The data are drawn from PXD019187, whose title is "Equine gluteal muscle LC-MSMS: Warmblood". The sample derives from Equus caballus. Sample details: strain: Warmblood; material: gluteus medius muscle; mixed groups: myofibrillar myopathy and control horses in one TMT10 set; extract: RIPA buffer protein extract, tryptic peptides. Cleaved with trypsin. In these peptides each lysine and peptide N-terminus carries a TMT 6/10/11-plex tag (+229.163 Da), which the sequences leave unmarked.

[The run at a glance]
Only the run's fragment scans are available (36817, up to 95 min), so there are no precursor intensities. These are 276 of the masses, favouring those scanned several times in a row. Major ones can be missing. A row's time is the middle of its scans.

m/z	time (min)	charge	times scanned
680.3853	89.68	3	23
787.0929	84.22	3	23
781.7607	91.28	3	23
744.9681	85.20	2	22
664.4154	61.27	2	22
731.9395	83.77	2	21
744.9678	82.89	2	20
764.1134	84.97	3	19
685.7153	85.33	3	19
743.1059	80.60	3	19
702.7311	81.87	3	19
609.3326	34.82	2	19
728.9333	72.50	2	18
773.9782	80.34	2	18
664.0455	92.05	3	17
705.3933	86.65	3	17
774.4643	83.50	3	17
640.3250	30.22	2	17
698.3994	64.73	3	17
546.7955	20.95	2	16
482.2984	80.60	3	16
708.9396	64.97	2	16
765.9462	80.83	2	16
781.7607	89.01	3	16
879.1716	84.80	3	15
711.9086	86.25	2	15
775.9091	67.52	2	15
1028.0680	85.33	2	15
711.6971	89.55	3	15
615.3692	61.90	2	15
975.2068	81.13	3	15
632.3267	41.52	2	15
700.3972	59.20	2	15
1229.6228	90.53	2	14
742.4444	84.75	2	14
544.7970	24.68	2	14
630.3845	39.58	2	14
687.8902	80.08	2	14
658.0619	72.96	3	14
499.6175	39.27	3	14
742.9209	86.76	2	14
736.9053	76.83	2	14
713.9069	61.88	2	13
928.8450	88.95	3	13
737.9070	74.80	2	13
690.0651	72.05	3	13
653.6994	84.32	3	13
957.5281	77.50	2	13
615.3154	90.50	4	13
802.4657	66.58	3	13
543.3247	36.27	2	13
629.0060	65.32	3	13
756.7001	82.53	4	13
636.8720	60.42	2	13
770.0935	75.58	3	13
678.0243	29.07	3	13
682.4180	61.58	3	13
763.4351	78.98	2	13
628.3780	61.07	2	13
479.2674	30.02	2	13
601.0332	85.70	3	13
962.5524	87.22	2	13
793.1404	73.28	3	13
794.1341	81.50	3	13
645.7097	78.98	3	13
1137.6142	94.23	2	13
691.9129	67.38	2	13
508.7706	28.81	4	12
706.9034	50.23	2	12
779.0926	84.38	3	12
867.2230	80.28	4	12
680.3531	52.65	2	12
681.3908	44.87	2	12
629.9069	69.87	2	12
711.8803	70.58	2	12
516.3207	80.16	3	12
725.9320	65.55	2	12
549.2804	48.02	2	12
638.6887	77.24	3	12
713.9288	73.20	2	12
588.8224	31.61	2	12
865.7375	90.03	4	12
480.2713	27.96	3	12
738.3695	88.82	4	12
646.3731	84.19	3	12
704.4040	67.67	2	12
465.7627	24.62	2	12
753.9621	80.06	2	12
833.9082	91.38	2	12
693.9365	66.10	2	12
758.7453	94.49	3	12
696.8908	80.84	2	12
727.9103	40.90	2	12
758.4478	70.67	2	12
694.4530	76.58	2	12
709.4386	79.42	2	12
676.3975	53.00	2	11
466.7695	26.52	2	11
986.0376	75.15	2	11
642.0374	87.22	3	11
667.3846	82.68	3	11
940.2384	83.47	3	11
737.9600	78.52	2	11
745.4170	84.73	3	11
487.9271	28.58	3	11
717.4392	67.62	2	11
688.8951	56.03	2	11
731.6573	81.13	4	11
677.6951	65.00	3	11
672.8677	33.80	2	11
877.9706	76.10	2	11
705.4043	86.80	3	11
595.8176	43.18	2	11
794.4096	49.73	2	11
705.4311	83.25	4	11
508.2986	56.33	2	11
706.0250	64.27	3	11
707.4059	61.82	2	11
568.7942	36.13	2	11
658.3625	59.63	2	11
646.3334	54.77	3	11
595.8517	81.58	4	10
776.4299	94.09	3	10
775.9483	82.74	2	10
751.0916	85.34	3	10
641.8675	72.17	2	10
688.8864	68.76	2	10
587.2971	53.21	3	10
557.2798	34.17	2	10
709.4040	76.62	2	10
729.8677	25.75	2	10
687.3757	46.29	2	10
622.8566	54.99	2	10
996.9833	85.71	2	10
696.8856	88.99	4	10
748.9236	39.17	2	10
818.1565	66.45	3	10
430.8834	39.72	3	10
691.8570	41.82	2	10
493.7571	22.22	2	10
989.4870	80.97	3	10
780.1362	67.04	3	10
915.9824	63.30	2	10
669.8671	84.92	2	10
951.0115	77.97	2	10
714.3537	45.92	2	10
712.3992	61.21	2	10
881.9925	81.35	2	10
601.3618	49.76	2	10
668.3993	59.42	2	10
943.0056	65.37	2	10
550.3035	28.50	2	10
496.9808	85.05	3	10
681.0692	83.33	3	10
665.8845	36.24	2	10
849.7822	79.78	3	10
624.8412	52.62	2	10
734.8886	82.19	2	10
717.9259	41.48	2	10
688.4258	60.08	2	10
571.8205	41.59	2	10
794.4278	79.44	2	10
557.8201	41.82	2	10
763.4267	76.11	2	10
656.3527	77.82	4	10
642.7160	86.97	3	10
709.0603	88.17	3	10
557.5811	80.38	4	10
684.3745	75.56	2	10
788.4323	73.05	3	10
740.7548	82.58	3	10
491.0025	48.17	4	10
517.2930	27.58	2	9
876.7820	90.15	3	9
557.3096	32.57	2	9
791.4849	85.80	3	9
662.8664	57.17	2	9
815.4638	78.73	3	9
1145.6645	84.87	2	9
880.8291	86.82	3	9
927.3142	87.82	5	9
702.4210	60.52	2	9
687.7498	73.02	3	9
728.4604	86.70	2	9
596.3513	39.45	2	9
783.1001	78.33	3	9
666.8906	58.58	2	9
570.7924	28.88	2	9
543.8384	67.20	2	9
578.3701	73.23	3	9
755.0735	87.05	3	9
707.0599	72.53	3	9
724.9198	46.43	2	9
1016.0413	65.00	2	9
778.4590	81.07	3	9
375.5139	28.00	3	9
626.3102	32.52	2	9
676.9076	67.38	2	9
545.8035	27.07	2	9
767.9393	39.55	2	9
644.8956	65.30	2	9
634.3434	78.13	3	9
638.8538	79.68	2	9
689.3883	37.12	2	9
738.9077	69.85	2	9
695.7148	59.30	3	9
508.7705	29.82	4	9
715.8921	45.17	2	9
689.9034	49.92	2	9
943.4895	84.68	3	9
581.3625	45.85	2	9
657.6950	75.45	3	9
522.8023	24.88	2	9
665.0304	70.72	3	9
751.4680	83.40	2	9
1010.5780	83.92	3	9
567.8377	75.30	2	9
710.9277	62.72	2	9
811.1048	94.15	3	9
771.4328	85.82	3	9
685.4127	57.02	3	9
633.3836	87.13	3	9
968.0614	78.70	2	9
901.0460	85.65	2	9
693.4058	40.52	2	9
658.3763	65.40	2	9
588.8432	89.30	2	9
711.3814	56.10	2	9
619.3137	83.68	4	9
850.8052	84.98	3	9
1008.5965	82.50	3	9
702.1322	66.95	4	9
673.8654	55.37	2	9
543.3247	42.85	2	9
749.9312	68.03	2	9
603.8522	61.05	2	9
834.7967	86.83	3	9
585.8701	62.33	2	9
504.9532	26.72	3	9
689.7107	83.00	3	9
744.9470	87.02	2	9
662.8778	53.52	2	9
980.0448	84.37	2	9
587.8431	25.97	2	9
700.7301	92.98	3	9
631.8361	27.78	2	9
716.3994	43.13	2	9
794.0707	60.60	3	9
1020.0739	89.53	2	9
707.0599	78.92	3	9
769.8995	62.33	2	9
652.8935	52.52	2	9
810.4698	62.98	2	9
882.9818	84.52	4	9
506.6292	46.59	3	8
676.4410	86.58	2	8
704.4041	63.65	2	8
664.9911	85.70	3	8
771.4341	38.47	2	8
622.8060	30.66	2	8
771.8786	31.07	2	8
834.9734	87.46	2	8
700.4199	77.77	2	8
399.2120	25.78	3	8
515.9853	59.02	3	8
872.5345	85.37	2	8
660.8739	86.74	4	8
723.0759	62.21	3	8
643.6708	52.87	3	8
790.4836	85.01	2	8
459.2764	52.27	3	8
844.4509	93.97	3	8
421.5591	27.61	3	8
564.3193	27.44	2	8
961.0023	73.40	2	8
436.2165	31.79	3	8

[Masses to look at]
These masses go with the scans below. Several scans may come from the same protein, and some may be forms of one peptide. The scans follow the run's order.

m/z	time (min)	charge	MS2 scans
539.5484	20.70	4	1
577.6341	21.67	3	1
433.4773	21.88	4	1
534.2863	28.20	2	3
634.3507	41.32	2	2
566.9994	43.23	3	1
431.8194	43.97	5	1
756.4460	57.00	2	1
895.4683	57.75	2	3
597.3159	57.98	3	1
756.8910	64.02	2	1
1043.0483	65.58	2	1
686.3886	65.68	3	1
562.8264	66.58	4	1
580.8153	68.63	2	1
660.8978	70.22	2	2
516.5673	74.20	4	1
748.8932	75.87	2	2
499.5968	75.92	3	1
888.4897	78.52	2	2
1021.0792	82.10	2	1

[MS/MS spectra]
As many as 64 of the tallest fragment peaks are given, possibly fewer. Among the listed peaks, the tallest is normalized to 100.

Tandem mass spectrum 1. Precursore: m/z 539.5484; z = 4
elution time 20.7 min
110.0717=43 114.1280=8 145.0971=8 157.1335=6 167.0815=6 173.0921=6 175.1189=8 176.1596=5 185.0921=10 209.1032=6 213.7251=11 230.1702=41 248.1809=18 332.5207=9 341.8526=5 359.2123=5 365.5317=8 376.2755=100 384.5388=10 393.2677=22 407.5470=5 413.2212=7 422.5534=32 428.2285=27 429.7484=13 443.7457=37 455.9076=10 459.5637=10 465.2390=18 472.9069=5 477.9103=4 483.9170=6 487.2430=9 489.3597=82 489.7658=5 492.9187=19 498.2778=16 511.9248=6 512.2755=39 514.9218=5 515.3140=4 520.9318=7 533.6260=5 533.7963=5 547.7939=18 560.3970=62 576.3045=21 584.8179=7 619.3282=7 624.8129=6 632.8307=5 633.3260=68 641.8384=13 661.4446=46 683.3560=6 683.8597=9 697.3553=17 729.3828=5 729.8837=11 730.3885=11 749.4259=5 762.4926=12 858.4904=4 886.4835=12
Potential peptides:
#1 ERPHHHAGNQTTALK: 0.99
Protein: Nebulin (NEB, F6U1P4)
Assigned peaks: 376.2755 = y1, 489.3597 = y2, 633.3260 = b9^2, 560.3970 = y3, 661.4446 = y4, 110.0717 = immonium H, 230.1702 = cleaved tag, 512.2755 = b6^2, 443.7457 = b5^2, 422.5534 = b9^3, 576.3045 = b8^2, 465.2390 = b10^3, 547.7939 = b7^2, 697.3553 = b10^2, 886.4835 = b5, 762.4926 = y5, 384.5388 = b8^3, 365.5317 = b7^3, 145.0971 = internal TA-CO, 624.8129 = b9-NH3^2, 209.1032 = internal HA, 173.0921 = internal TA, 359.2123 = b1, 749.4259 = b4, 341.8526 = b6^3, 858.4904 = a5, 515.3140 = b2

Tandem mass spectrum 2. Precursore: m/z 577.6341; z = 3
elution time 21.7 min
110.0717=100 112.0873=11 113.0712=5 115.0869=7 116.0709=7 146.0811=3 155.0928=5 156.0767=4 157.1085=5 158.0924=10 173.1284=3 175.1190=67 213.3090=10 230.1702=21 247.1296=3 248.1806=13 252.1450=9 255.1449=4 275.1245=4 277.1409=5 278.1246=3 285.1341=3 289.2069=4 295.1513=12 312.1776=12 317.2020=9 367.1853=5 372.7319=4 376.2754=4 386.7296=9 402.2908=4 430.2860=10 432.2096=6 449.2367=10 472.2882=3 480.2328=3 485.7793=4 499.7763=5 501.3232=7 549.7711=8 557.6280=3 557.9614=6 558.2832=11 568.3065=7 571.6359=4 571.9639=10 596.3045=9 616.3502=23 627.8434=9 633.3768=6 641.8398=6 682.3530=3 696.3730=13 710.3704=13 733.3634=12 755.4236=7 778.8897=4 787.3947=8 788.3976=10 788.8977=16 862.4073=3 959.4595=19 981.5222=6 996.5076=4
Potential peptides:
#1 SIADRPEHFHHR: 0.99
Protein: Nebulin (NEB, F6U1P4)
Assigned peaks: 110.0717 = immonium H, 175.1190 = y1, 616.3502 = b4, 230.1702 = cleaved tag, 959.4595 = y7, 710.3704 = b10^2, 295.1513 = y2-NH3, 312.1776 = y2, 733.3634 = y5, 558.2832 = y8^2, 112.0873 = immonium R-NH3, 158.0924 = y1-NH3, 449.2367 = y3, 430.2860 = b2, 571.9639 = precursor-NH3^3, 596.3045 = y4, 317.2020 = b1, 386.7296 = b5^2, 549.7711 = y8-NH3^2, 501.3232 = b3, 568.3065 = b8^2, 755.4236 = b5-NH3, 641.8398 = b9^2, 981.5222 = b7-NH3, 432.2096 = y3-NH3, 367.1853 = y5^2, 157.1085 = y1-H2O, 499.7763 = b7^2, 402.2908 = a2, 275.1245 = internal HH, 571.6359 = precursor-H2O^3, 289.2069 = a1, 480.2328 = y7^2, 247.1296 = internal HH-CO, 862.4073 = y6, 285.1341 = internal HF

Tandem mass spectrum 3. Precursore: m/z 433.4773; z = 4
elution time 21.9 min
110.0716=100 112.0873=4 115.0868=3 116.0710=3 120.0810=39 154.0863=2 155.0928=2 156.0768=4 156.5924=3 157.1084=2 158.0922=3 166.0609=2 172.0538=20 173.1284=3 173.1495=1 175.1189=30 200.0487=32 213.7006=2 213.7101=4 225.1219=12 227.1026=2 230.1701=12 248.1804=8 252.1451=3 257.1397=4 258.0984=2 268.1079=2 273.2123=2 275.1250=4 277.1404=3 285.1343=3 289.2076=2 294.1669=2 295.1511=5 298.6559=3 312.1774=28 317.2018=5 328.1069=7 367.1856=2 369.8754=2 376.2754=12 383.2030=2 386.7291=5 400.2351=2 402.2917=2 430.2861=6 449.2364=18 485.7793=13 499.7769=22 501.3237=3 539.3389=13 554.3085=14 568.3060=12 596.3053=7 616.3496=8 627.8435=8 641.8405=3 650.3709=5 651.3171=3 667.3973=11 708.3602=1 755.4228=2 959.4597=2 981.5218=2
Same neutral mass as scan 2, at another charge and at about the same time. Recurring here: that scan's b8^2, b9^2, y1, y2, y3, y4, y5^2 and y7.
Potential peptides:
#1 SIADRPEHFHHR: 0.99
Protein: Nebulin (NEB, F6U1P4)
Assigned peaks: 110.0716 = immonium H, 120.0810 = immonium F, 175.1189 = y1, 312.1774 = y2, 499.7769 = b7^2, 449.2364 = y3, 225.1219 = y3^2, 568.3060 = b8^2, 230.1701 = cleaved tag, 616.3496 = b4, 596.3053 = y4, 430.2861 = b2, 295.1511 = y2-NH3, 386.7291 = b5^2, 317.2018 = b1, 275.1250 = internal HH, 112.0873 = immonium R-NH3, 257.1397 = internal HF-CO, 285.1343 = internal HF, 651.3171 = y10^2, 298.6559 = y4^2, 641.8405 = b9^2, 156.5924 = y2^2, 501.3237 = b3, 158.0922 = y1-NH3, 402.2917 = a2, 294.1669 = y2-H2O, 755.4228 = b5-NH3, 227.1026 = internal PE, 367.1856 = y5^2, 383.2030 = internal RPE, 289.2076 = a1, 981.5218 = b7-NH3, 959.4597 = y7, 157.1084 = y1-H2O

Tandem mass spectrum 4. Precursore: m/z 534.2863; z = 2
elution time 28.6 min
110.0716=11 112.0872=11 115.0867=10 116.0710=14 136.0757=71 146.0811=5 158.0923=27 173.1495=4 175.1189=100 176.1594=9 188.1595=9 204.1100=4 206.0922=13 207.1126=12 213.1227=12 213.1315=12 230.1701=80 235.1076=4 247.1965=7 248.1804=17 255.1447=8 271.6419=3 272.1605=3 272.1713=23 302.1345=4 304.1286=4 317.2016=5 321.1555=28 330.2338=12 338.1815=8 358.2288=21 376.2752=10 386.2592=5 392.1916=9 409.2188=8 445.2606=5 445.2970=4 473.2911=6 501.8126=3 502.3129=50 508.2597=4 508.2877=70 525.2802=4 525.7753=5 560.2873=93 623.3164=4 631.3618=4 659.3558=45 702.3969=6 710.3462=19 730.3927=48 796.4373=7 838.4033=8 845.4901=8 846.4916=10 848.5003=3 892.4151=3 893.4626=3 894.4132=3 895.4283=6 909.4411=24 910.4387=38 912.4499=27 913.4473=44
Potential peptides:
#1 QSDVAYR: 0.99
Protein: Nebulin (NEB, F6U1P4)
Assigned peaks: 175.1189 = y1, 560.2873 = b3, 230.1701 = cleaved tag, 136.0757 = immonium Y, 508.2877 = y4, 730.3927 = b5, 659.3558 = b4, 321.1555 = y2-NH3, 158.0923 = y1-NH3, 358.2288 = b1, 710.3462 = y6, 330.2338 = a1, 207.1126 = internal AY-CO, 112.0872 = immonium R-NH3, 392.1916 = y3-NH3, 338.1815 = y2, 409.2188 = y3, 702.3969 = a5, 445.2606 = b2, 525.7753 = precursor-NH3^2, 623.3164 = y5, 302.1345 = internal SDV, 631.3618 = a4, 525.2802 = precursor-H2O^2, 235.1076 = internal AY, 893.4626 = b6

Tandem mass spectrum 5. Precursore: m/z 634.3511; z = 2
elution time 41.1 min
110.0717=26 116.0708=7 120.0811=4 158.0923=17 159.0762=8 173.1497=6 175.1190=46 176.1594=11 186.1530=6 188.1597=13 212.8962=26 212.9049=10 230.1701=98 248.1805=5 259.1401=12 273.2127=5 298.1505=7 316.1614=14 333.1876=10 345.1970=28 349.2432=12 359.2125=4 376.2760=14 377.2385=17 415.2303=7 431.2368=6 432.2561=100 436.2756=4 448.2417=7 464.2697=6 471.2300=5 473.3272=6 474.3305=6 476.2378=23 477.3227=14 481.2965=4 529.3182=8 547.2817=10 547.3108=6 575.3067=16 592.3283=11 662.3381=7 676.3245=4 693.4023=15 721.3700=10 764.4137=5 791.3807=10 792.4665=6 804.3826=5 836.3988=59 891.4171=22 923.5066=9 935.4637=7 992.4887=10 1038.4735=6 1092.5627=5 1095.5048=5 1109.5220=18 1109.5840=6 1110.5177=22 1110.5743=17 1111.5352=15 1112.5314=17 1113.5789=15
Potential peptides:
#1 DMVSETK: 0.99
Protein: Nebulin (NEB, F6U1P4)
Assigned peaks: 230.1701 = cleaved tag, 345.1970 = b1, 476.2378 = b2, 575.3067 = b3, 693.4023 = y4, 376.2760 = y1, 477.3227 = y2, 791.3807 = b5, 923.5066 = y6, 662.3381 = b4, 448.2417 = a2, 792.4665 = y5, 547.3108 = a3
Probably co-isolated: FSQEDVGTR/2 at m/z 634.33, with 175.1190 = y1, 333.1876 = y3, 432.2561 = y4, 464.2697 = b2, 547.2817 = y5, 592.3283 = b3, 676.3245 = y6, 721.3700 = b4, 804.3826 = y7, 836.3988 = b5, 891.4171 = y8, 935.4637 = b6, 992.4887 = b7

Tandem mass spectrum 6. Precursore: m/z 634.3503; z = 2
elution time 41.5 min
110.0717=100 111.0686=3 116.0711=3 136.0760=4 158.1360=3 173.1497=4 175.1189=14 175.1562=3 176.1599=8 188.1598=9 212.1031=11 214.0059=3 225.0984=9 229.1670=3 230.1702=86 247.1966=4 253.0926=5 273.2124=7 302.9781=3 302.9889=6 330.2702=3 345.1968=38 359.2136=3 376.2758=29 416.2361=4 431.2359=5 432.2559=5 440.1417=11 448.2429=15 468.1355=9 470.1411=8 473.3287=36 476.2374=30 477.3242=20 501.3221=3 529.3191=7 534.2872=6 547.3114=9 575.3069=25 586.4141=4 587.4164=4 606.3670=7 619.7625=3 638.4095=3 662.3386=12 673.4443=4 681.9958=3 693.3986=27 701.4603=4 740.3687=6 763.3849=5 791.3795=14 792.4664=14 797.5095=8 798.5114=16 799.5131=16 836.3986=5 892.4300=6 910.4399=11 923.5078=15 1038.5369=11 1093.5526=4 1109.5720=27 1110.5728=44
The same precursor as scan 5 and at about the same time. Shared peaks include scan 5's b3, b4, b5, y1, y2, y4, y5 and y6.
Potential peptides:
#1 DMVSETK: 0.99
Protein: Nebulin (NEB, F6U1P4)
Assigned peaks: 230.1702 = cleaved tag, 345.1968 = b1, 476.2374 = b2, 376.2758 = y1, 693.3986 = y4, 575.3069 = b3, 477.3242 = y2, 448.2429 = a2, 923.5078 = y6, 791.3795 = b5, 792.4664 = y5, 662.3386 = b4, 547.3114 = a3, 606.3670 = y3, 892.4300 = b6, 763.3849 = a5

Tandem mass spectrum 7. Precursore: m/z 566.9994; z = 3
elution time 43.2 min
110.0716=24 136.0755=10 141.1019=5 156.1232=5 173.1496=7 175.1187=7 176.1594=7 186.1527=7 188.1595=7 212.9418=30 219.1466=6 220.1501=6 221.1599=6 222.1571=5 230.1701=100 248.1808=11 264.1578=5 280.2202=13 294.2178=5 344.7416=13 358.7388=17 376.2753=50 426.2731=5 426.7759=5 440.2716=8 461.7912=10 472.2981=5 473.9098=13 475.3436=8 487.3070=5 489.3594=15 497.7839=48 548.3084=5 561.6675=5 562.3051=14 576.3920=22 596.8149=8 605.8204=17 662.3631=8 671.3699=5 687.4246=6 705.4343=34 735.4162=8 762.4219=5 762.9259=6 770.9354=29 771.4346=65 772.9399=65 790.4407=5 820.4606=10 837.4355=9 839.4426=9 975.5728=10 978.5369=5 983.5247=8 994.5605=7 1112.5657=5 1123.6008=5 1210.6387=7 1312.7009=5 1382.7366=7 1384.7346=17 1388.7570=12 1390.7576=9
Potential peptides:
#1 KEYDESIK: 0.99
Protein: Nebulin (NEB, F6U1P4)
Assigned peaks: 230.1701 = cleaved tag, 376.2753 = y1, 497.7839 = b4^2, 705.4343 = y4, 576.3920 = y3, 358.7388 = b2^2, 605.8204 = b6^2, 489.3594 = y2, 562.3051 = b5^2, 136.0755 = immonium Y, 820.4606 = y5, 596.8149 = b6-H2O^2, 662.3631 = b7^2, 983.5247 = y6, 440.2716 = b3^2, 994.5605 = b4, 1210.6387 = b6, 687.4246 = y4-H2O, 1123.6008 = b5, 1112.5657 = y7, 294.2178 = b1^2

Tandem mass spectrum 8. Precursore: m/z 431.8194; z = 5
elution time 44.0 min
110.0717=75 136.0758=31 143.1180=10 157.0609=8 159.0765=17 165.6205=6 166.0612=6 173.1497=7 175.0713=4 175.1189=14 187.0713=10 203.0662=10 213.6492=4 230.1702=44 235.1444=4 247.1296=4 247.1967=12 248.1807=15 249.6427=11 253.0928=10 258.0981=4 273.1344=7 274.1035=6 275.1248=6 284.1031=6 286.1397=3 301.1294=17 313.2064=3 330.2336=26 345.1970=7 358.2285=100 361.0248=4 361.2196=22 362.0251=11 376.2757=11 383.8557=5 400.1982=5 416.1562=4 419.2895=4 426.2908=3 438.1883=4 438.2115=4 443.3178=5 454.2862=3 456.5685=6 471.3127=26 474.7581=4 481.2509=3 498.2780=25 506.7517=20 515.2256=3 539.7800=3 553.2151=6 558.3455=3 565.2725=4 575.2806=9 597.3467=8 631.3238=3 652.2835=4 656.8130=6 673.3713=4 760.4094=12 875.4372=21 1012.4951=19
Potential peptides:
#1 QLSDAVYHHDYVHSVR: 0.99
Protein: Nebulin (NEB, F6U1P4)
Assigned peaks: 358.2285 = b1, 110.0717 = immonium H, 230.1702 = cleaved tag, 136.0758 = immonium Y, 471.3127 = b2, 330.2336 = a1, 498.2780 = y4, 361.2196 = y3, 875.4372 = y7, 506.7517 = y8^2, 1012.4951 = y8, 301.1294 = internal YH, 159.0765 = internal DA-CO, 175.1189 = y1, 760.4094 = y6, 249.6427 = y4^2, 187.0713 = internal DA, 203.0662 = internal SD, 253.0928 = internal HD, 575.2806 = y9^2, 597.3467 = y5, 273.1344 = internal YH-CO, 274.1035 = internal SDA, 275.1248 = internal HH, 553.2151 = internal YHHD, 656.8130 = y10^2, 383.8557 = y9^3, 443.3178 = a2, 400.1982 = internal VYH, 673.3713 = b4, 175.0713 = internal SD-CO, 438.1883 = internal YHH, 416.1562 = internal HDY, 247.1296 = internal HH-CO, 286.1397 = internal DAV, 454.2862 = b2-NH3, 481.2509 = y4-NH3, 558.3455 = b3, 515.2256 = internal HDYV

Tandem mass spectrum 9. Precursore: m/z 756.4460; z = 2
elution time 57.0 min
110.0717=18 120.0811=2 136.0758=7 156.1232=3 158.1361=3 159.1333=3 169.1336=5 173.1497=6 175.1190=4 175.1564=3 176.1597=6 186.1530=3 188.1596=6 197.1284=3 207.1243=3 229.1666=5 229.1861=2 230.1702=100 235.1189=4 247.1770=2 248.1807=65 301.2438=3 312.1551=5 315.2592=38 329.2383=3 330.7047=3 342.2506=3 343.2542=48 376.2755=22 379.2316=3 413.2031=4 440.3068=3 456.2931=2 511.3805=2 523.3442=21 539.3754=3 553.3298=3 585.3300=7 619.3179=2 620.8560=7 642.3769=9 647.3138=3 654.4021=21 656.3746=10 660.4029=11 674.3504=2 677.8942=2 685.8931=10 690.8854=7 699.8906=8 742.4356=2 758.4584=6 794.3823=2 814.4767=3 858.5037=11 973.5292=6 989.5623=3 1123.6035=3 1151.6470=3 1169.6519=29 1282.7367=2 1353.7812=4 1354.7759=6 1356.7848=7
Potential peptides:
#1 LPVDTPHFK: 0.99
Protein: Nebulin (NEB, F6U1P4)
Assigned peaks: 230.1702 = cleaved tag, 343.2542 = b1, 315.2592 = a1, 1169.6519 = y8, 376.2755 = y1, 523.3442 = y2, 654.4021 = b4, 110.0717 = immonium H, 858.5037 = y5, 660.4029 = y3, 585.3300 = y8^2, 973.5292 = y6, 312.1551 = internal PVD, 169.1336 = internal PV-CO, 235.1189 = internal PH, 413.2031 = internal PVDT, 379.2316 = y4^2, 647.3138 = internal PVDTPH, 989.5623 = b7, 539.3754 = b3, 197.1284 = internal PV, 440.3068 = b2, 207.1243 = internal PH-CO, 1151.6470 = y8-H2O, 120.0811 = immonium F, 511.3805 = a3

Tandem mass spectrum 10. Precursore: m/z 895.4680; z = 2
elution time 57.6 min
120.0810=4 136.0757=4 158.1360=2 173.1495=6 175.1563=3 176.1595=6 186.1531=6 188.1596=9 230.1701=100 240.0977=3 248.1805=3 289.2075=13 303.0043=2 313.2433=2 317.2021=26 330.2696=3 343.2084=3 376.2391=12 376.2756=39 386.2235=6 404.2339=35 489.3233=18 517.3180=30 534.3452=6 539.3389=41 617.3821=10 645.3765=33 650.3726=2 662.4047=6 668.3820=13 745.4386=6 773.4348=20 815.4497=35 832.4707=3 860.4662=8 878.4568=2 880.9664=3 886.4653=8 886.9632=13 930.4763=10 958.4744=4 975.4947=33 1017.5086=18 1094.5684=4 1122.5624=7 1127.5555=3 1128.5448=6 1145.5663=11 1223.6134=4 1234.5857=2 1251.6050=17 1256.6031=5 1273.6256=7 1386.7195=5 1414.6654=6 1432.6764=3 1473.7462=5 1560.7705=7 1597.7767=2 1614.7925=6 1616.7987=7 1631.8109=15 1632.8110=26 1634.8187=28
Potential peptides:
#1 SSLQQSDFEYK: 0.99
Protein: Nebulin (NEB, F6U1P4)
Assigned peaks: 230.1701 = cleaved tag, 539.3389 = y2, 376.2756 = y1, 404.2339 = b2, 815.4497 = y4, 645.3765 = b4, 975.4947 = b7, 517.3180 = b3, 317.2021 = b1, 773.4348 = b5, 1017.5086 = y6, 489.3233 = a3, 1251.6050 = b9, 668.3820 = y3, 886.9632 = precursor-NH3^2, 289.2075 = a1, 376.2391 = a2, 1145.5663 = y7, 930.4763 = y5, 617.3821 = a4, 886.4653 = precursor-H2O^2, 860.4662 = b6, 1122.5624 = b8, 1273.6256 = y8, 386.2235 = b2-H2O, 1414.6654 = b10, 1128.5448 = y7-NH3, 745.4386 = a5, 1386.7195 = y9, 1473.7462 = y10, 1256.6031 = y8-NH3, 136.0757 = immonium Y, 120.0810 = immonium F, 1223.6134 = a9, 958.4744 = b7-NH3, 1094.5684 = a8, 1127.5555 = y7-H2O, 832.4707 = a6, 1234.5857 = b9-NH3, 650.3726 = y3-H2O

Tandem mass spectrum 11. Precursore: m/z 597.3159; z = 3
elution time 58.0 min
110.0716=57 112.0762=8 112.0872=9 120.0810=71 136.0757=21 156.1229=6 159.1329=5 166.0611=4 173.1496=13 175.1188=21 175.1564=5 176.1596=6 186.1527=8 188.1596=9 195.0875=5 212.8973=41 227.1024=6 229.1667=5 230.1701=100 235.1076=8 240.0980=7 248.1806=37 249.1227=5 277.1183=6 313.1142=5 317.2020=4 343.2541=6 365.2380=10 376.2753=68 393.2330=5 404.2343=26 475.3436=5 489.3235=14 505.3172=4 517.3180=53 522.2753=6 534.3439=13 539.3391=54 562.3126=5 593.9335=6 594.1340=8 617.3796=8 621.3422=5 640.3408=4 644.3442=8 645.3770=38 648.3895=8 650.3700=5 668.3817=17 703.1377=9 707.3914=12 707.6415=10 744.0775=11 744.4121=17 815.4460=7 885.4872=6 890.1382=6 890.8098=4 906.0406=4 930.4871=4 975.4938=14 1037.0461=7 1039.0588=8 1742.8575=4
The same neutral mass as scan 10, at another charge and at about the same time. Shared peaks include that scan's b2, b3, b4, b7, y1, y2, y3 and y4.
Potential peptides:
#1 SSLQQSDFEYK: 0.99
Protein: Nebulin (NEB, F6U1P4)
Assigned peaks: 230.1701 = cleaved tag, 120.0810 = immonium F, 376.2753 = y1, 539.3391 = y2, 517.3180 = b3, 645.3770 = b4, 404.2343 = b2, 136.0757 = immonium Y, 668.3817 = y3, 975.4938 = b7, 489.3235 = a3, 617.3796 = a4, 815.4460 = y4, 277.1183 = internal FE, 650.3700 = y3-H2O, 249.1227 = internal FE-CO, 317.2020 = b1

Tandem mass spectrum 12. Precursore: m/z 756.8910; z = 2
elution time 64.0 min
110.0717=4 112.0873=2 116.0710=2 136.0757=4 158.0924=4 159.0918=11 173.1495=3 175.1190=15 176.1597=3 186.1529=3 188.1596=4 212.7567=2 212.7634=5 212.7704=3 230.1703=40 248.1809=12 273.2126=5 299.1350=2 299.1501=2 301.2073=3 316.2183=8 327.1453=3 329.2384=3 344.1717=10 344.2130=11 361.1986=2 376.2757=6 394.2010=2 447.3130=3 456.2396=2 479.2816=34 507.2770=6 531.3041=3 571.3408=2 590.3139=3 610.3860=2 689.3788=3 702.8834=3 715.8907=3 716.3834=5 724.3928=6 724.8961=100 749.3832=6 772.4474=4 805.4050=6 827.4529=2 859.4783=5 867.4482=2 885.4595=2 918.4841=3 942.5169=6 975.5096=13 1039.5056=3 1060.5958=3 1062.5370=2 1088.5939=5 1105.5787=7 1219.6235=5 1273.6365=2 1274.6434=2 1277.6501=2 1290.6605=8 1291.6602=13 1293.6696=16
Potential peptides:
#1 NYM[Oxidation]SQLGIWR: 0.99
Protein: Nebulin (NEB, F6U1P4)
Assigned peaks: 724.8961 = precursor-CH4SO^2, 230.1703 = cleaved tag, 479.2816 = a2, 175.1190 = y1, 975.5096 = b7-CH4SO, 344.2130 = b1, 159.0918 = immonium W, 344.1717 = y2-NH3, 316.2183 = a1, 1105.5787 = y9-CH4SO, 805.4050 = b5-CH4SO, 942.5169 = y8-CH4SO, 507.2770 = b2, 859.4783 = y7, 1088.5939 = b8-CH4SO, 772.4474 = y6, 136.0757 = immonium Y, 158.0924 = y1-NH3, 918.4841 = b6-CH4SO, 531.3041 = y4, 1039.5056 = b7, 590.3139 = b3-CH4SO, 361.1986 = y2, 112.0873 = immonium R-NH3

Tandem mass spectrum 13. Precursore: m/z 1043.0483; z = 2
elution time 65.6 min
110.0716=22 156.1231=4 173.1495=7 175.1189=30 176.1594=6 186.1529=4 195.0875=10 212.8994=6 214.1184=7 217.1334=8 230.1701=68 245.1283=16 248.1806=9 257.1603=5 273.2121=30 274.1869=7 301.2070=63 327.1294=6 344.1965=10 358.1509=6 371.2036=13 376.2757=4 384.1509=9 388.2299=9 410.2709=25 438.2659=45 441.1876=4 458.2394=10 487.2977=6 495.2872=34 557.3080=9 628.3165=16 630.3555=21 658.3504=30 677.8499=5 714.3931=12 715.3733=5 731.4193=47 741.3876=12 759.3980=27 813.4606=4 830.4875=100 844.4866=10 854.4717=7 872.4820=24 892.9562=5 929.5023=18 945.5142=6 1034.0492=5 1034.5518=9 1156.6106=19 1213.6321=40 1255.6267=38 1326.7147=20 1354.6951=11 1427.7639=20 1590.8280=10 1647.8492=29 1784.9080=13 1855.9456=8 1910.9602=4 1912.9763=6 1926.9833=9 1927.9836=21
Potential peptides:
#1 AHGYTLGPNDVPFVNVR: 0.99
Protein: Nebulin (NEB, F6U1P4)
Assigned peaks: 830.4875 = y7, 230.1701 = cleaved tag, 301.2070 = b1, 731.4193 = y6, 438.2659 = b2, 1213.6321 = y11, 1255.6267 = b10, 495.2872 = b3, 273.2121 = a1, 175.1189 = y1, 658.3504 = b4, 1647.8492 = y15, 759.3980 = b5, 410.2709 = a2, 872.4820 = b6, 110.0716 = immonium H, 630.3555 = a4, 1326.7147 = y12, 1427.7639 = y13, 1156.6106 = y10, 929.5023 = b7, 628.3165 = b10^2, 245.1283 = internal PF, 371.2036 = y3-NH3, 1784.9080 = y16, 741.3876 = b5-H2O, 1354.6951 = b11, 344.1965 = internal VPF, 195.0875 = internal HG, 1590.8280 = y14, 458.2394 = internal PFVN, 844.4866 = a6, 557.3080 = internal PFVNV, 388.2299 = y3, 384.1509 = internal GPND, 1034.5518 = precursor-NH3^2, 217.1334 = internal PF-CO, 274.1869 = y2, 854.4717 = b6-H2O, 214.1184 = internal VN, 487.2977 = y4, 327.1294 = internal PND, 945.5142 = y8, 358.1509 = internal HGY, 677.8499 = b11^2, 1034.0492 = precursor-H2O^2, 892.9562 = y16^2, 257.1603 = y2-NH3, 813.4606 = y7-NH3

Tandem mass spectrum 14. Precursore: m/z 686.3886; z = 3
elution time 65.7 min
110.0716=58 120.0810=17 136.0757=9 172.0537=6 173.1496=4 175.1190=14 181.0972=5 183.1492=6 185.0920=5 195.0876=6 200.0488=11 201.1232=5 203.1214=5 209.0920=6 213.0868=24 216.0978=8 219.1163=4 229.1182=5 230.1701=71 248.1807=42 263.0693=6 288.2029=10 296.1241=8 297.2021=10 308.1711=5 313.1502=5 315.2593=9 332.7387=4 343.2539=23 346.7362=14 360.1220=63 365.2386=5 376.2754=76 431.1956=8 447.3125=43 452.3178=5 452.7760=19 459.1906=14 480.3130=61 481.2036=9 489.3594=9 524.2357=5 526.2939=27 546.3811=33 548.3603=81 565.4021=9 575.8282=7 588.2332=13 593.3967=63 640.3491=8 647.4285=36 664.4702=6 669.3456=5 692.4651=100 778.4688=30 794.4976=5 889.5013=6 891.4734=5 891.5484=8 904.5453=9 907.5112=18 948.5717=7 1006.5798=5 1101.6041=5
Potential peptides:
#1 IHIVPDM[Oxidation]VEMVTAK: 0.99
Protein: Nebulin (NEB, F6U1P4)
Assigned peaks: 692.4651 = b4, 548.3603 = y3, 376.2754 = y1, 230.1701 = cleaved tag, 593.3967 = b3, 360.1220 = internal PDM[Oxidation], 480.3130 = b2, 110.0716 = immonium H, 447.3125 = y2, 647.4285 = y4, 778.4688 = y5, 526.2939 = b7^2, 213.0868 = internal PD, 343.2539 = b1, 452.7760 = b6^2, 907.5112 = y6, 459.1906 = internal VPDM[Oxidation], 346.7362 = b4^2, 588.2332 = internal PDM[Oxidation]VE, 297.2021 = b3^2, 565.4021 = a3, 315.2593 = a1, 904.5453 = b6, 640.3491 = b9^2, 575.8282 = b8^2, 664.4702 = a4, 263.0693 = internal DM[Oxidation], 889.5013 = y6-H2O, 452.3178 = a2, 185.0920 = internal PD-CO, 1006.5798 = y7, 229.1182 = internal VE, 201.1232 = internal VT

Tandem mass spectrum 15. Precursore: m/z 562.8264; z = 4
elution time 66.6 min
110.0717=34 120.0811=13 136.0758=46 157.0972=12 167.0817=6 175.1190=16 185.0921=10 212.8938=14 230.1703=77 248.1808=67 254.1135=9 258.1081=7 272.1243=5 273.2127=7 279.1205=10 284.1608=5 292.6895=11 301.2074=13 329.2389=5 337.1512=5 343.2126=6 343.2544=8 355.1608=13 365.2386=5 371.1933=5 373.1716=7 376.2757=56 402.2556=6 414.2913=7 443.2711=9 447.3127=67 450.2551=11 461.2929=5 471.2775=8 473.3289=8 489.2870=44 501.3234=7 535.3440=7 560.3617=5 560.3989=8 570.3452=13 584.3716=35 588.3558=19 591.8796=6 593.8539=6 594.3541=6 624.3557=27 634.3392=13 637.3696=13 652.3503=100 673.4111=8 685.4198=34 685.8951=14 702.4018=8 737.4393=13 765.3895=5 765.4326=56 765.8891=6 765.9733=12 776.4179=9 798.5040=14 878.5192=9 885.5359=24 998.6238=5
Potential peptides:
#1 ATSYILPSSTLSLTHAK: 0.99
Protein: Nebulin (NEB, F6U1P4)
Assigned peaks: 652.3503 = b4, 230.1703 = cleaved tag, 447.3127 = y2, 376.2757 = y1, 765.4326 = b5, 136.0758 = immonium Y, 489.2870 = b3, 584.3716 = y3, 685.4198 = y4, 110.0717 = immonium H, 624.3557 = a4, 885.5359 = y6, 685.8951 = y11^2, 798.5040 = y5, 634.3392 = b4-H2O, 637.3696 = y10^2, 301.2074 = b1, 737.4393 = a5, 157.0972 = internal PS-CO, 292.6895 = y3^2, 185.0921 = internal PS, 878.5192 = b6, 254.1135 = internal PSS-H2O, 443.2711 = y6^2, 471.2775 = b3-H2O, 373.1716 = internal PSST, 273.2127 = a1, 594.3541 = y9^2 13C, 402.2556 = b2, 593.8539 = y9^2, 167.0817 = internal PS-H2O, 343.2126 = y4^2, 272.1243 = internal PSS, 461.2929 = a3, 998.6238 = y7

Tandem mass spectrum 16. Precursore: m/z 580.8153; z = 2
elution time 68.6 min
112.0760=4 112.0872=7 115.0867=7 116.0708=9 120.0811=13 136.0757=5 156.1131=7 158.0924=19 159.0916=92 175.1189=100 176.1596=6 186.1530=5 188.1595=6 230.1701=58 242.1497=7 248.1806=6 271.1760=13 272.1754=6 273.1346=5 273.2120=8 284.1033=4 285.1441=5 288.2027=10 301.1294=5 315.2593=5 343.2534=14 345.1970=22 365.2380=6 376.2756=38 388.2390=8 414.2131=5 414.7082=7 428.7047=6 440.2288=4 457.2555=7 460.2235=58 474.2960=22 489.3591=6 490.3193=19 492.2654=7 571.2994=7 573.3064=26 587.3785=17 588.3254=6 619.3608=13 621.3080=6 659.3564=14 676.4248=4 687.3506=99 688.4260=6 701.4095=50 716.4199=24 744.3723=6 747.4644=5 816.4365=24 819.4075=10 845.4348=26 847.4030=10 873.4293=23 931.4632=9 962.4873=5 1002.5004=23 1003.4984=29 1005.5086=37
Potential peptides:
#1 DDLNWLR: 0.99
Protein: Nebulin (NEB, F6U1P4)
Assigned peaks: 175.1189 = y1, 687.3506 = b4, 159.0916 = immonium W, 460.2235 = b2, 230.1701 = cleaved tag, 701.4095 = y5, 845.4348 = a5, 573.3064 = b3, 816.4365 = y6, 873.4293 = b5, 345.1970 = b1, 158.0924 = y1-NH3, 659.3564 = a4, 271.1760 = y2-NH3, 288.2027 = y2, 571.2994 = y4-NH3, 112.0872 = immonium R-NH3, 457.2555 = y3-NH3, 588.3254 = y4, 273.1346 = internal NW-CO, 414.2131 = internal LNW, 301.1294 = internal NW
Probably co-isolated: LMIEMDGTENK/3 at m/z 580.31, with 376.2756 = y1, 474.2960 = b2, 490.3193 = y2, 587.3785 = b3, 619.3608 = y3, 716.4199 = b4, 962.4873 = b6

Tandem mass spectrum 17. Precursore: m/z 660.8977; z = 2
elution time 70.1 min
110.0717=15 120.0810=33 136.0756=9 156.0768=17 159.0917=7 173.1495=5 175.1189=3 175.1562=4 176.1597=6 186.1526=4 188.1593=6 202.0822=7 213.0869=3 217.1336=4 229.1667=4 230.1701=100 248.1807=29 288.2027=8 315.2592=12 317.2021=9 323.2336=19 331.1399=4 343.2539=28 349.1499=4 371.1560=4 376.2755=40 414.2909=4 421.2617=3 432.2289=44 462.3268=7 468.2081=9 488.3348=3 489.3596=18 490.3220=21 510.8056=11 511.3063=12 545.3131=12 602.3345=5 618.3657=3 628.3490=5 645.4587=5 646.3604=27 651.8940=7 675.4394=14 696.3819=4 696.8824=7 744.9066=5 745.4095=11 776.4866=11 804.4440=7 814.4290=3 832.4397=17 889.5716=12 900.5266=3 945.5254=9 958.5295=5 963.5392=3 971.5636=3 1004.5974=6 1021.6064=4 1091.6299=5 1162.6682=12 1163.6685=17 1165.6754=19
Potential peptides:
#1 SDLTWLK: 0.99
Protein: Nebulin (NEB, F6U1P4)
Assigned peaks: 230.1701 = cleaved tag, 432.2289 = b2, 376.2755 = y1, 646.3604 = b4, 489.3596 = y2, 832.4397 = b5, 675.4394 = y3, 545.3131 = b3, 889.5716 = y5, 776.4866 = y4, 945.5254 = b6, 317.2021 = b1, 804.4440 = a5, 651.8940 = precursor-H2O^2, 159.0917 = immonium W, 1004.5974 = y6, 628.3490 = b4-H2O, 814.4290 = b5-H2O, 618.3657 = a4

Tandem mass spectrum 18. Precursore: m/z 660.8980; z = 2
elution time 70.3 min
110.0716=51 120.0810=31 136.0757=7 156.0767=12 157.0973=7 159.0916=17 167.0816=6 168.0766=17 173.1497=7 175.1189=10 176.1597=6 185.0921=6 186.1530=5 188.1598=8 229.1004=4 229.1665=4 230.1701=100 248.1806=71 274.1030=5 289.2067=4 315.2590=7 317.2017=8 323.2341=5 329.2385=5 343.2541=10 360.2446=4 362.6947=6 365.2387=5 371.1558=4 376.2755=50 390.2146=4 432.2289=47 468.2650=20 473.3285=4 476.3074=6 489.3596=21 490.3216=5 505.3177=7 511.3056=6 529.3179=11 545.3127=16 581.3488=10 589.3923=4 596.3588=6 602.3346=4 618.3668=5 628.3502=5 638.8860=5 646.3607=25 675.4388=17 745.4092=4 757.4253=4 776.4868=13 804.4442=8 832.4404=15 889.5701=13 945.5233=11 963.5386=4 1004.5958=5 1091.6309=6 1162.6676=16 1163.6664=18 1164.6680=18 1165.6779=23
Same precursor as scan 17 and at about the same time. The peaks in common include that scan's b5, b6, y1, y2, y3, y4, y5 and y6.
Potential peptides:
#1 SDLTWLK: 0.99
Protein: Nebulin (NEB, F6U1P4)
Assigned peaks: 230.1701 = cleaved tag, 376.2755 = y1, 432.2289 = b2, 646.3607 = b4, 489.3596 = y2, 159.0916 = immonium W, 675.4388 = y3, 545.3127 = b3, 832.4404 = b5, 776.4868 = y4, 889.5701 = y5, 945.5233 = b6, 317.2017 = b1, 804.4442 = a5, 628.3502 = b4-H2O, 618.3668 = a4, 1004.5958 = y6, 289.2067 = a1

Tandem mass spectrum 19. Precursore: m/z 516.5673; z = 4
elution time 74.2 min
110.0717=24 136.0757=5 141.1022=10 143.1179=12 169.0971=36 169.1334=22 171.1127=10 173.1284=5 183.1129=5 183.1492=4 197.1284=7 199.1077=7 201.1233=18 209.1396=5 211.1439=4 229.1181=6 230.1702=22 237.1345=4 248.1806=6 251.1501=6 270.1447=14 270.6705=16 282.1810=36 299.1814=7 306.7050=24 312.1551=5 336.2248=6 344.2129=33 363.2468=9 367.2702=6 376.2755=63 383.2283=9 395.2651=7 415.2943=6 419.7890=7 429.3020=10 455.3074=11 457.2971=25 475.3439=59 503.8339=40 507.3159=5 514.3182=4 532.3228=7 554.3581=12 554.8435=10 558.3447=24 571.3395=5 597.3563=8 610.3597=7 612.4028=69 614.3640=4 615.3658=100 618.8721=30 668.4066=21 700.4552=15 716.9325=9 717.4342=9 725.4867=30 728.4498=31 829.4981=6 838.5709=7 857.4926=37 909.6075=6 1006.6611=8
Potential peptides:
#1 NLTGLEVTPALLHVK: 0.99
Protein: Nebulin (NEB, F6U1P4)
Assigned peaks: 615.3658 = b4, 612.4028 = y3, 376.2755 = y1, 475.3439 = y2, 503.8339 = y7^2, 857.4926 = b6, 169.0971 = internal PA, 282.1810 = internal PAL, 344.2129 = b1, 728.4498 = b5, 725.4867 = y4, 457.2971 = b2, 558.3447 = b3, 306.7050 = y3^2, 110.0717 = immonium H, 230.1702 = cleaved tag, 668.4066 = y10^2, 201.1233 = internal VT, 700.4552 = a5, 270.1447 = internal TPA, 554.3581 = y8^2, 143.1179 = internal GL-CO, 455.3074 = y6^2, 429.3020 = a2, 141.1022 = internal PA-CO, 171.1127 = internal GL, 363.2468 = y4^2, 383.2283 = internal TPAL, 597.3563 = b4-H2O, 1006.6611 = y7, 532.3228 = internal PALLH, 395.2651 = internal PALL, 838.5709 = y5, 199.1077 = internal TP, 419.7890 = y5^2, 251.1501 = internal LH, 829.4981 = a6, 336.2248 = y7^3, 229.1181 = internal EV, 909.6075 = y6, 173.1284 = internal VT-CO, 209.1396 = internal HV-CO, 183.1129 = internal VT-H2O, 237.1345 = internal HV

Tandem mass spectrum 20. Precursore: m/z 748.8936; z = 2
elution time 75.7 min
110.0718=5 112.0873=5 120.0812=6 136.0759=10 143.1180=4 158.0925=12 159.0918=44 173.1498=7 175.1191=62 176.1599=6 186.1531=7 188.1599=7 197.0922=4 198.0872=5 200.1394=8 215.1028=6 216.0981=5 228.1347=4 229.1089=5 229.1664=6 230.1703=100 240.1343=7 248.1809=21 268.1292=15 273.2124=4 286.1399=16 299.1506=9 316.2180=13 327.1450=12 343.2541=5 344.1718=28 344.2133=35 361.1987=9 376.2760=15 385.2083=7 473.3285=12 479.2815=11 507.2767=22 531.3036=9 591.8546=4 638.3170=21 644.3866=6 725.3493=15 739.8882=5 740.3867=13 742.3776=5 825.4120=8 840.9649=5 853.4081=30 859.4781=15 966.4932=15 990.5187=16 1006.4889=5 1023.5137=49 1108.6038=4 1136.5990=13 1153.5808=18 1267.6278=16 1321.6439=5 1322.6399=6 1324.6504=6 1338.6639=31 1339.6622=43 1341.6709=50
Compared with scan 12, this peptide measures about 15.99 Da lighter. Shared peaks include that scan's b1, b2, y1, y2, y4 and y7. Shifted by that mass: scan 12's b7 to 1023.5137.
Potential peptides:
#1 NYMSQLGIWR: 0.99
Protein: Nebulin (NEB, F6U1P4)
Assigned peaks: 230.1703 = cleaved tag, 175.1191 = y1, 1023.5137 = b7, 159.0918 = immonium W, 344.2133 = b1, 853.4081 = b5, 344.1718 = y2-NH3, 507.2767 = b2, 638.3170 = b3, 1153.5808 = y9, 990.5187 = y8, 966.4932 = b6, 859.4781 = y7, 725.3493 = b4, 740.3867 = precursor-NH3^2, 316.2180 = a1, 1136.5990 = b8, 158.0925 = y1-NH3, 479.2815 = a2, 136.0759 = immonium Y, 361.1987 = y2, 531.3036 = y4, 825.4120 = a5, 644.3866 = y5, 112.0873 = immonium R-NH3, 198.0872 = internal SQ-H2O, 739.8882 = precursor-H2O^2, 216.0981 = internal SQ, 1006.4889 = b7-NH3, 1108.6038 = a8

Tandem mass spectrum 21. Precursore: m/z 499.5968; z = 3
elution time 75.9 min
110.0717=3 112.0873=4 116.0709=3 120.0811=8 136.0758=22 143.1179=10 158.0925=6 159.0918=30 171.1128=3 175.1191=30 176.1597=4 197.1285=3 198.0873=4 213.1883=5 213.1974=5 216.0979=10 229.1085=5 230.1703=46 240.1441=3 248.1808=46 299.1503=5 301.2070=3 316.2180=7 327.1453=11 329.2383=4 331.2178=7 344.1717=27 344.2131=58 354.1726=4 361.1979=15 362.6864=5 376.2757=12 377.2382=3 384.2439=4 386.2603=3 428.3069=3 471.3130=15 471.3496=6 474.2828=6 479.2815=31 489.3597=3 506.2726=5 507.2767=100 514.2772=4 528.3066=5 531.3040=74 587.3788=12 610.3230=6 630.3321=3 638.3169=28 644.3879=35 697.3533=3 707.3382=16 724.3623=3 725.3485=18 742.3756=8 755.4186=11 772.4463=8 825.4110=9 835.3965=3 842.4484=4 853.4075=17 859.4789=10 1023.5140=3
Same neutral mass as scan 20, in a different charge state and at about the same time. Shared peaks include that scan's b4, b5, b7, y1, y2, y4, y5 and y7.
Potential peptides:
#1 NYMSQLGIWR: 0.99
Protein: Nebulin (NEB, F6U1P4)
Assigned peaks: 507.2767 = b2, 531.3040 = y4, 344.2131 = b1, 230.1703 = cleaved tag, 644.3879 = y5, 479.2815 = a2, 175.1191 = y1, 159.0918 = immonium W, 638.3169 = b3, 344.1717 = y2-NH3, 136.0758 = immonium Y, 725.3485 = b4, 853.4075 = b5, 707.3382 = b4-H2O, 361.1979 = y2, 755.4186 = y6-NH3, 216.0979 = internal SQ, 143.1179 = internal LG-CO, 859.4789 = y7, 825.4110 = a5, 772.4463 = y6, 316.2180 = a1, 610.3230 = a3, 158.0925 = y1-NH3, 474.2828 = y3, 112.0873 = immonium R-NH3, 842.4484 = y7-NH3, 514.2772 = y4-NH3, 198.0873 = internal SQ-H2O, 697.3533 = a4, 171.1128 = internal LG, 835.3965 = b5-H2O, 1023.5140 = b7

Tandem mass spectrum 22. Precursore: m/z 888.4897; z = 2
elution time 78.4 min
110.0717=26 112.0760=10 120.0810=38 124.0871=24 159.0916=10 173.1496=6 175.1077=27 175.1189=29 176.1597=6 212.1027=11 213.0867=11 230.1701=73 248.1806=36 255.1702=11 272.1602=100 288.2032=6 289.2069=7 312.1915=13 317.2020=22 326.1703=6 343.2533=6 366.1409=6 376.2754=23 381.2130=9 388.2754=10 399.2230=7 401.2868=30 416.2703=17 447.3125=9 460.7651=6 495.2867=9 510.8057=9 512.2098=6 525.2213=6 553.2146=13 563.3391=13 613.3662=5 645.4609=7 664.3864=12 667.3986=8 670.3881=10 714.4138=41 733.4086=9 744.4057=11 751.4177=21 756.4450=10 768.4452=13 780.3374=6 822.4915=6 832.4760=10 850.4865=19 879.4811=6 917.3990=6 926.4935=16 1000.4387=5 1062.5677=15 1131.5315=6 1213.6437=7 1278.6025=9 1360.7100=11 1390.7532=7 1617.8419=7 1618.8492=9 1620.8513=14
Potential peptides:
#1 SVFTSVPDTPDLLR: 0.99
Protein: Nebulin (NEB, F6U1P4)
Assigned peaks: 230.1701 = cleaved tag, 714.4138 = y6, 120.0810 = immonium F, 401.2868 = y3, 175.1189 = y1, 317.2020 = b1, 751.4177 = b5, 850.4865 = b6, 416.2703 = b2, 926.4935 = y8, 1062.5677 = b8, 563.3391 = b3, 664.3864 = b4, 1360.7100 = y12, 388.2754 = a2, 832.4760 = b6-H2O, 733.4086 = b5-H2O, 1213.6437 = y11, 289.2069 = a1, 326.1703 = internal PDL, 822.4915 = a6, 288.2032 = y2, 879.4811 = precursor-H2O^2, 613.3662 = y5

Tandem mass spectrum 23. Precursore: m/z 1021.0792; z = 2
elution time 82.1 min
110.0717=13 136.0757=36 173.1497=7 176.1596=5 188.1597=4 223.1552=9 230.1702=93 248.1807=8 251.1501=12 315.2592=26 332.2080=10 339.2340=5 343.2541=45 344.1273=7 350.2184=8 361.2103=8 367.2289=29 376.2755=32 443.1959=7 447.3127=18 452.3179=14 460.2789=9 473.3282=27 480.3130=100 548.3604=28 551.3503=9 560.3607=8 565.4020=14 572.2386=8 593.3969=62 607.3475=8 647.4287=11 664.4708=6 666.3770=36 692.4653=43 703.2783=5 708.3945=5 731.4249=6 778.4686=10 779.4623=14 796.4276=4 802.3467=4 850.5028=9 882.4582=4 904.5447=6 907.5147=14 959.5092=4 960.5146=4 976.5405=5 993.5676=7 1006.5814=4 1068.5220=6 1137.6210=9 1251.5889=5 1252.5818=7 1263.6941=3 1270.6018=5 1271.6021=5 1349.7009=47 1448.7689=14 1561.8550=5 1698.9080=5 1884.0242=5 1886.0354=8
Relative to scan 14, this peptide measures about 16.00 Da lighter. The peaks in common include scan 14's b6, y1, y2, y3, y4, y5, y6 and y7.
Potential peptides:
#1 IHIVPDMVEMVTAK: 0.99
Protein: Nebulin (NEB, F6U1P4)
Assigned peaks: 480.3130 = b2, 230.1702 = cleaved tag, 593.3969 = b3, 1349.7009 = y10, 343.2541 = b1, 692.4653 = b4, 376.2755 = y1, 548.3604 = y3, 315.2592 = a1, 447.3127 = y2, 452.3179 = a2, 565.4020 = a3, 907.5147 = y6, 1448.7689 = y11, 110.0717 = immonium H, 251.1501 = internal HI, 647.4287 = y4, 778.4686 = y5, 1137.6210 = y8, 223.1552 = internal HI-CO, 572.2386 = internal PDMVE, 350.2184 = internal HIV, 344.1273 = internal PDM, 443.1959 = internal VPDM, 904.5447 = b6, 664.4708 = a4, 1698.9080 = y13, 703.2783 = internal PDMVEM, 1561.8550 = y12, 1006.5814 = y7, 1263.6941 = b9

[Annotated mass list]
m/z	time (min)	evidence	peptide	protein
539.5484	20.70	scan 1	ERPHHHAGNQTTALK	NEB
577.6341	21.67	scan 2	SIADRPEHFHHR	NEB
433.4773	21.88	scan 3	SIADRPEHFHHR	NEB
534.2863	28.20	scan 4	QSDVAYR	NEB
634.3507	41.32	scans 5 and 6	DMVSETK	NEB
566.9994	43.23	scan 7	KEYDESIK	NEB
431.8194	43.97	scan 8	QLSDAVYHHDYVHSVR	NEB
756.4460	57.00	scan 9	LPVDTPHFK	NEB
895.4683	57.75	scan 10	SSLQQSDFEYK	NEB
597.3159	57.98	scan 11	SSLQQSDFEYK	NEB
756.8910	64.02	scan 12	NYM[Oxidation]SQLGIWR	NEB
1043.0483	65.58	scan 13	AHGYTLGPNDVPFVNVR	NEB
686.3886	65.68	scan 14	IHIVPDM[Oxidation]VEMVTAK	NEB
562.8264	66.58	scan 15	ATSYILPSSTLSLTHAK	NEB
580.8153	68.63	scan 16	DDLNWLR	NEB
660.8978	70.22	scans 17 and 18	SDLTWLK	NEB
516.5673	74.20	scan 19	NLTGLEVTPALLHVK	NEB
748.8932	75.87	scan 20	NYMSQLGIWR	NEB
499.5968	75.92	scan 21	NYMSQLGIWR	NEB
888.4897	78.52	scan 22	SVFTSVPDTPDLLR	NEB
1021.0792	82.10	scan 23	IHIVPDMVEMVTAK	NEB

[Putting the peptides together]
- Scans 1, 2, 3, 4, 5, 6, 7, 8, 9, 10, 11, 12, 13, 14, 15, 16, 17, 18, 19, 20, 21, 22 and 23: 16 peptides of Nebulin (NEB, F6U1P4). These scans cover residues 5812-5818, 5924-5940, 6000-6013, 6119-6134, 6175-6183, 6206-6222, 6382-6395, 6415-6429, 6436-6442, 6516-6537, 6550-6556, 6785-6795, 6933-6939, 7151-7158 and 7161-7175 of its 8067 residues.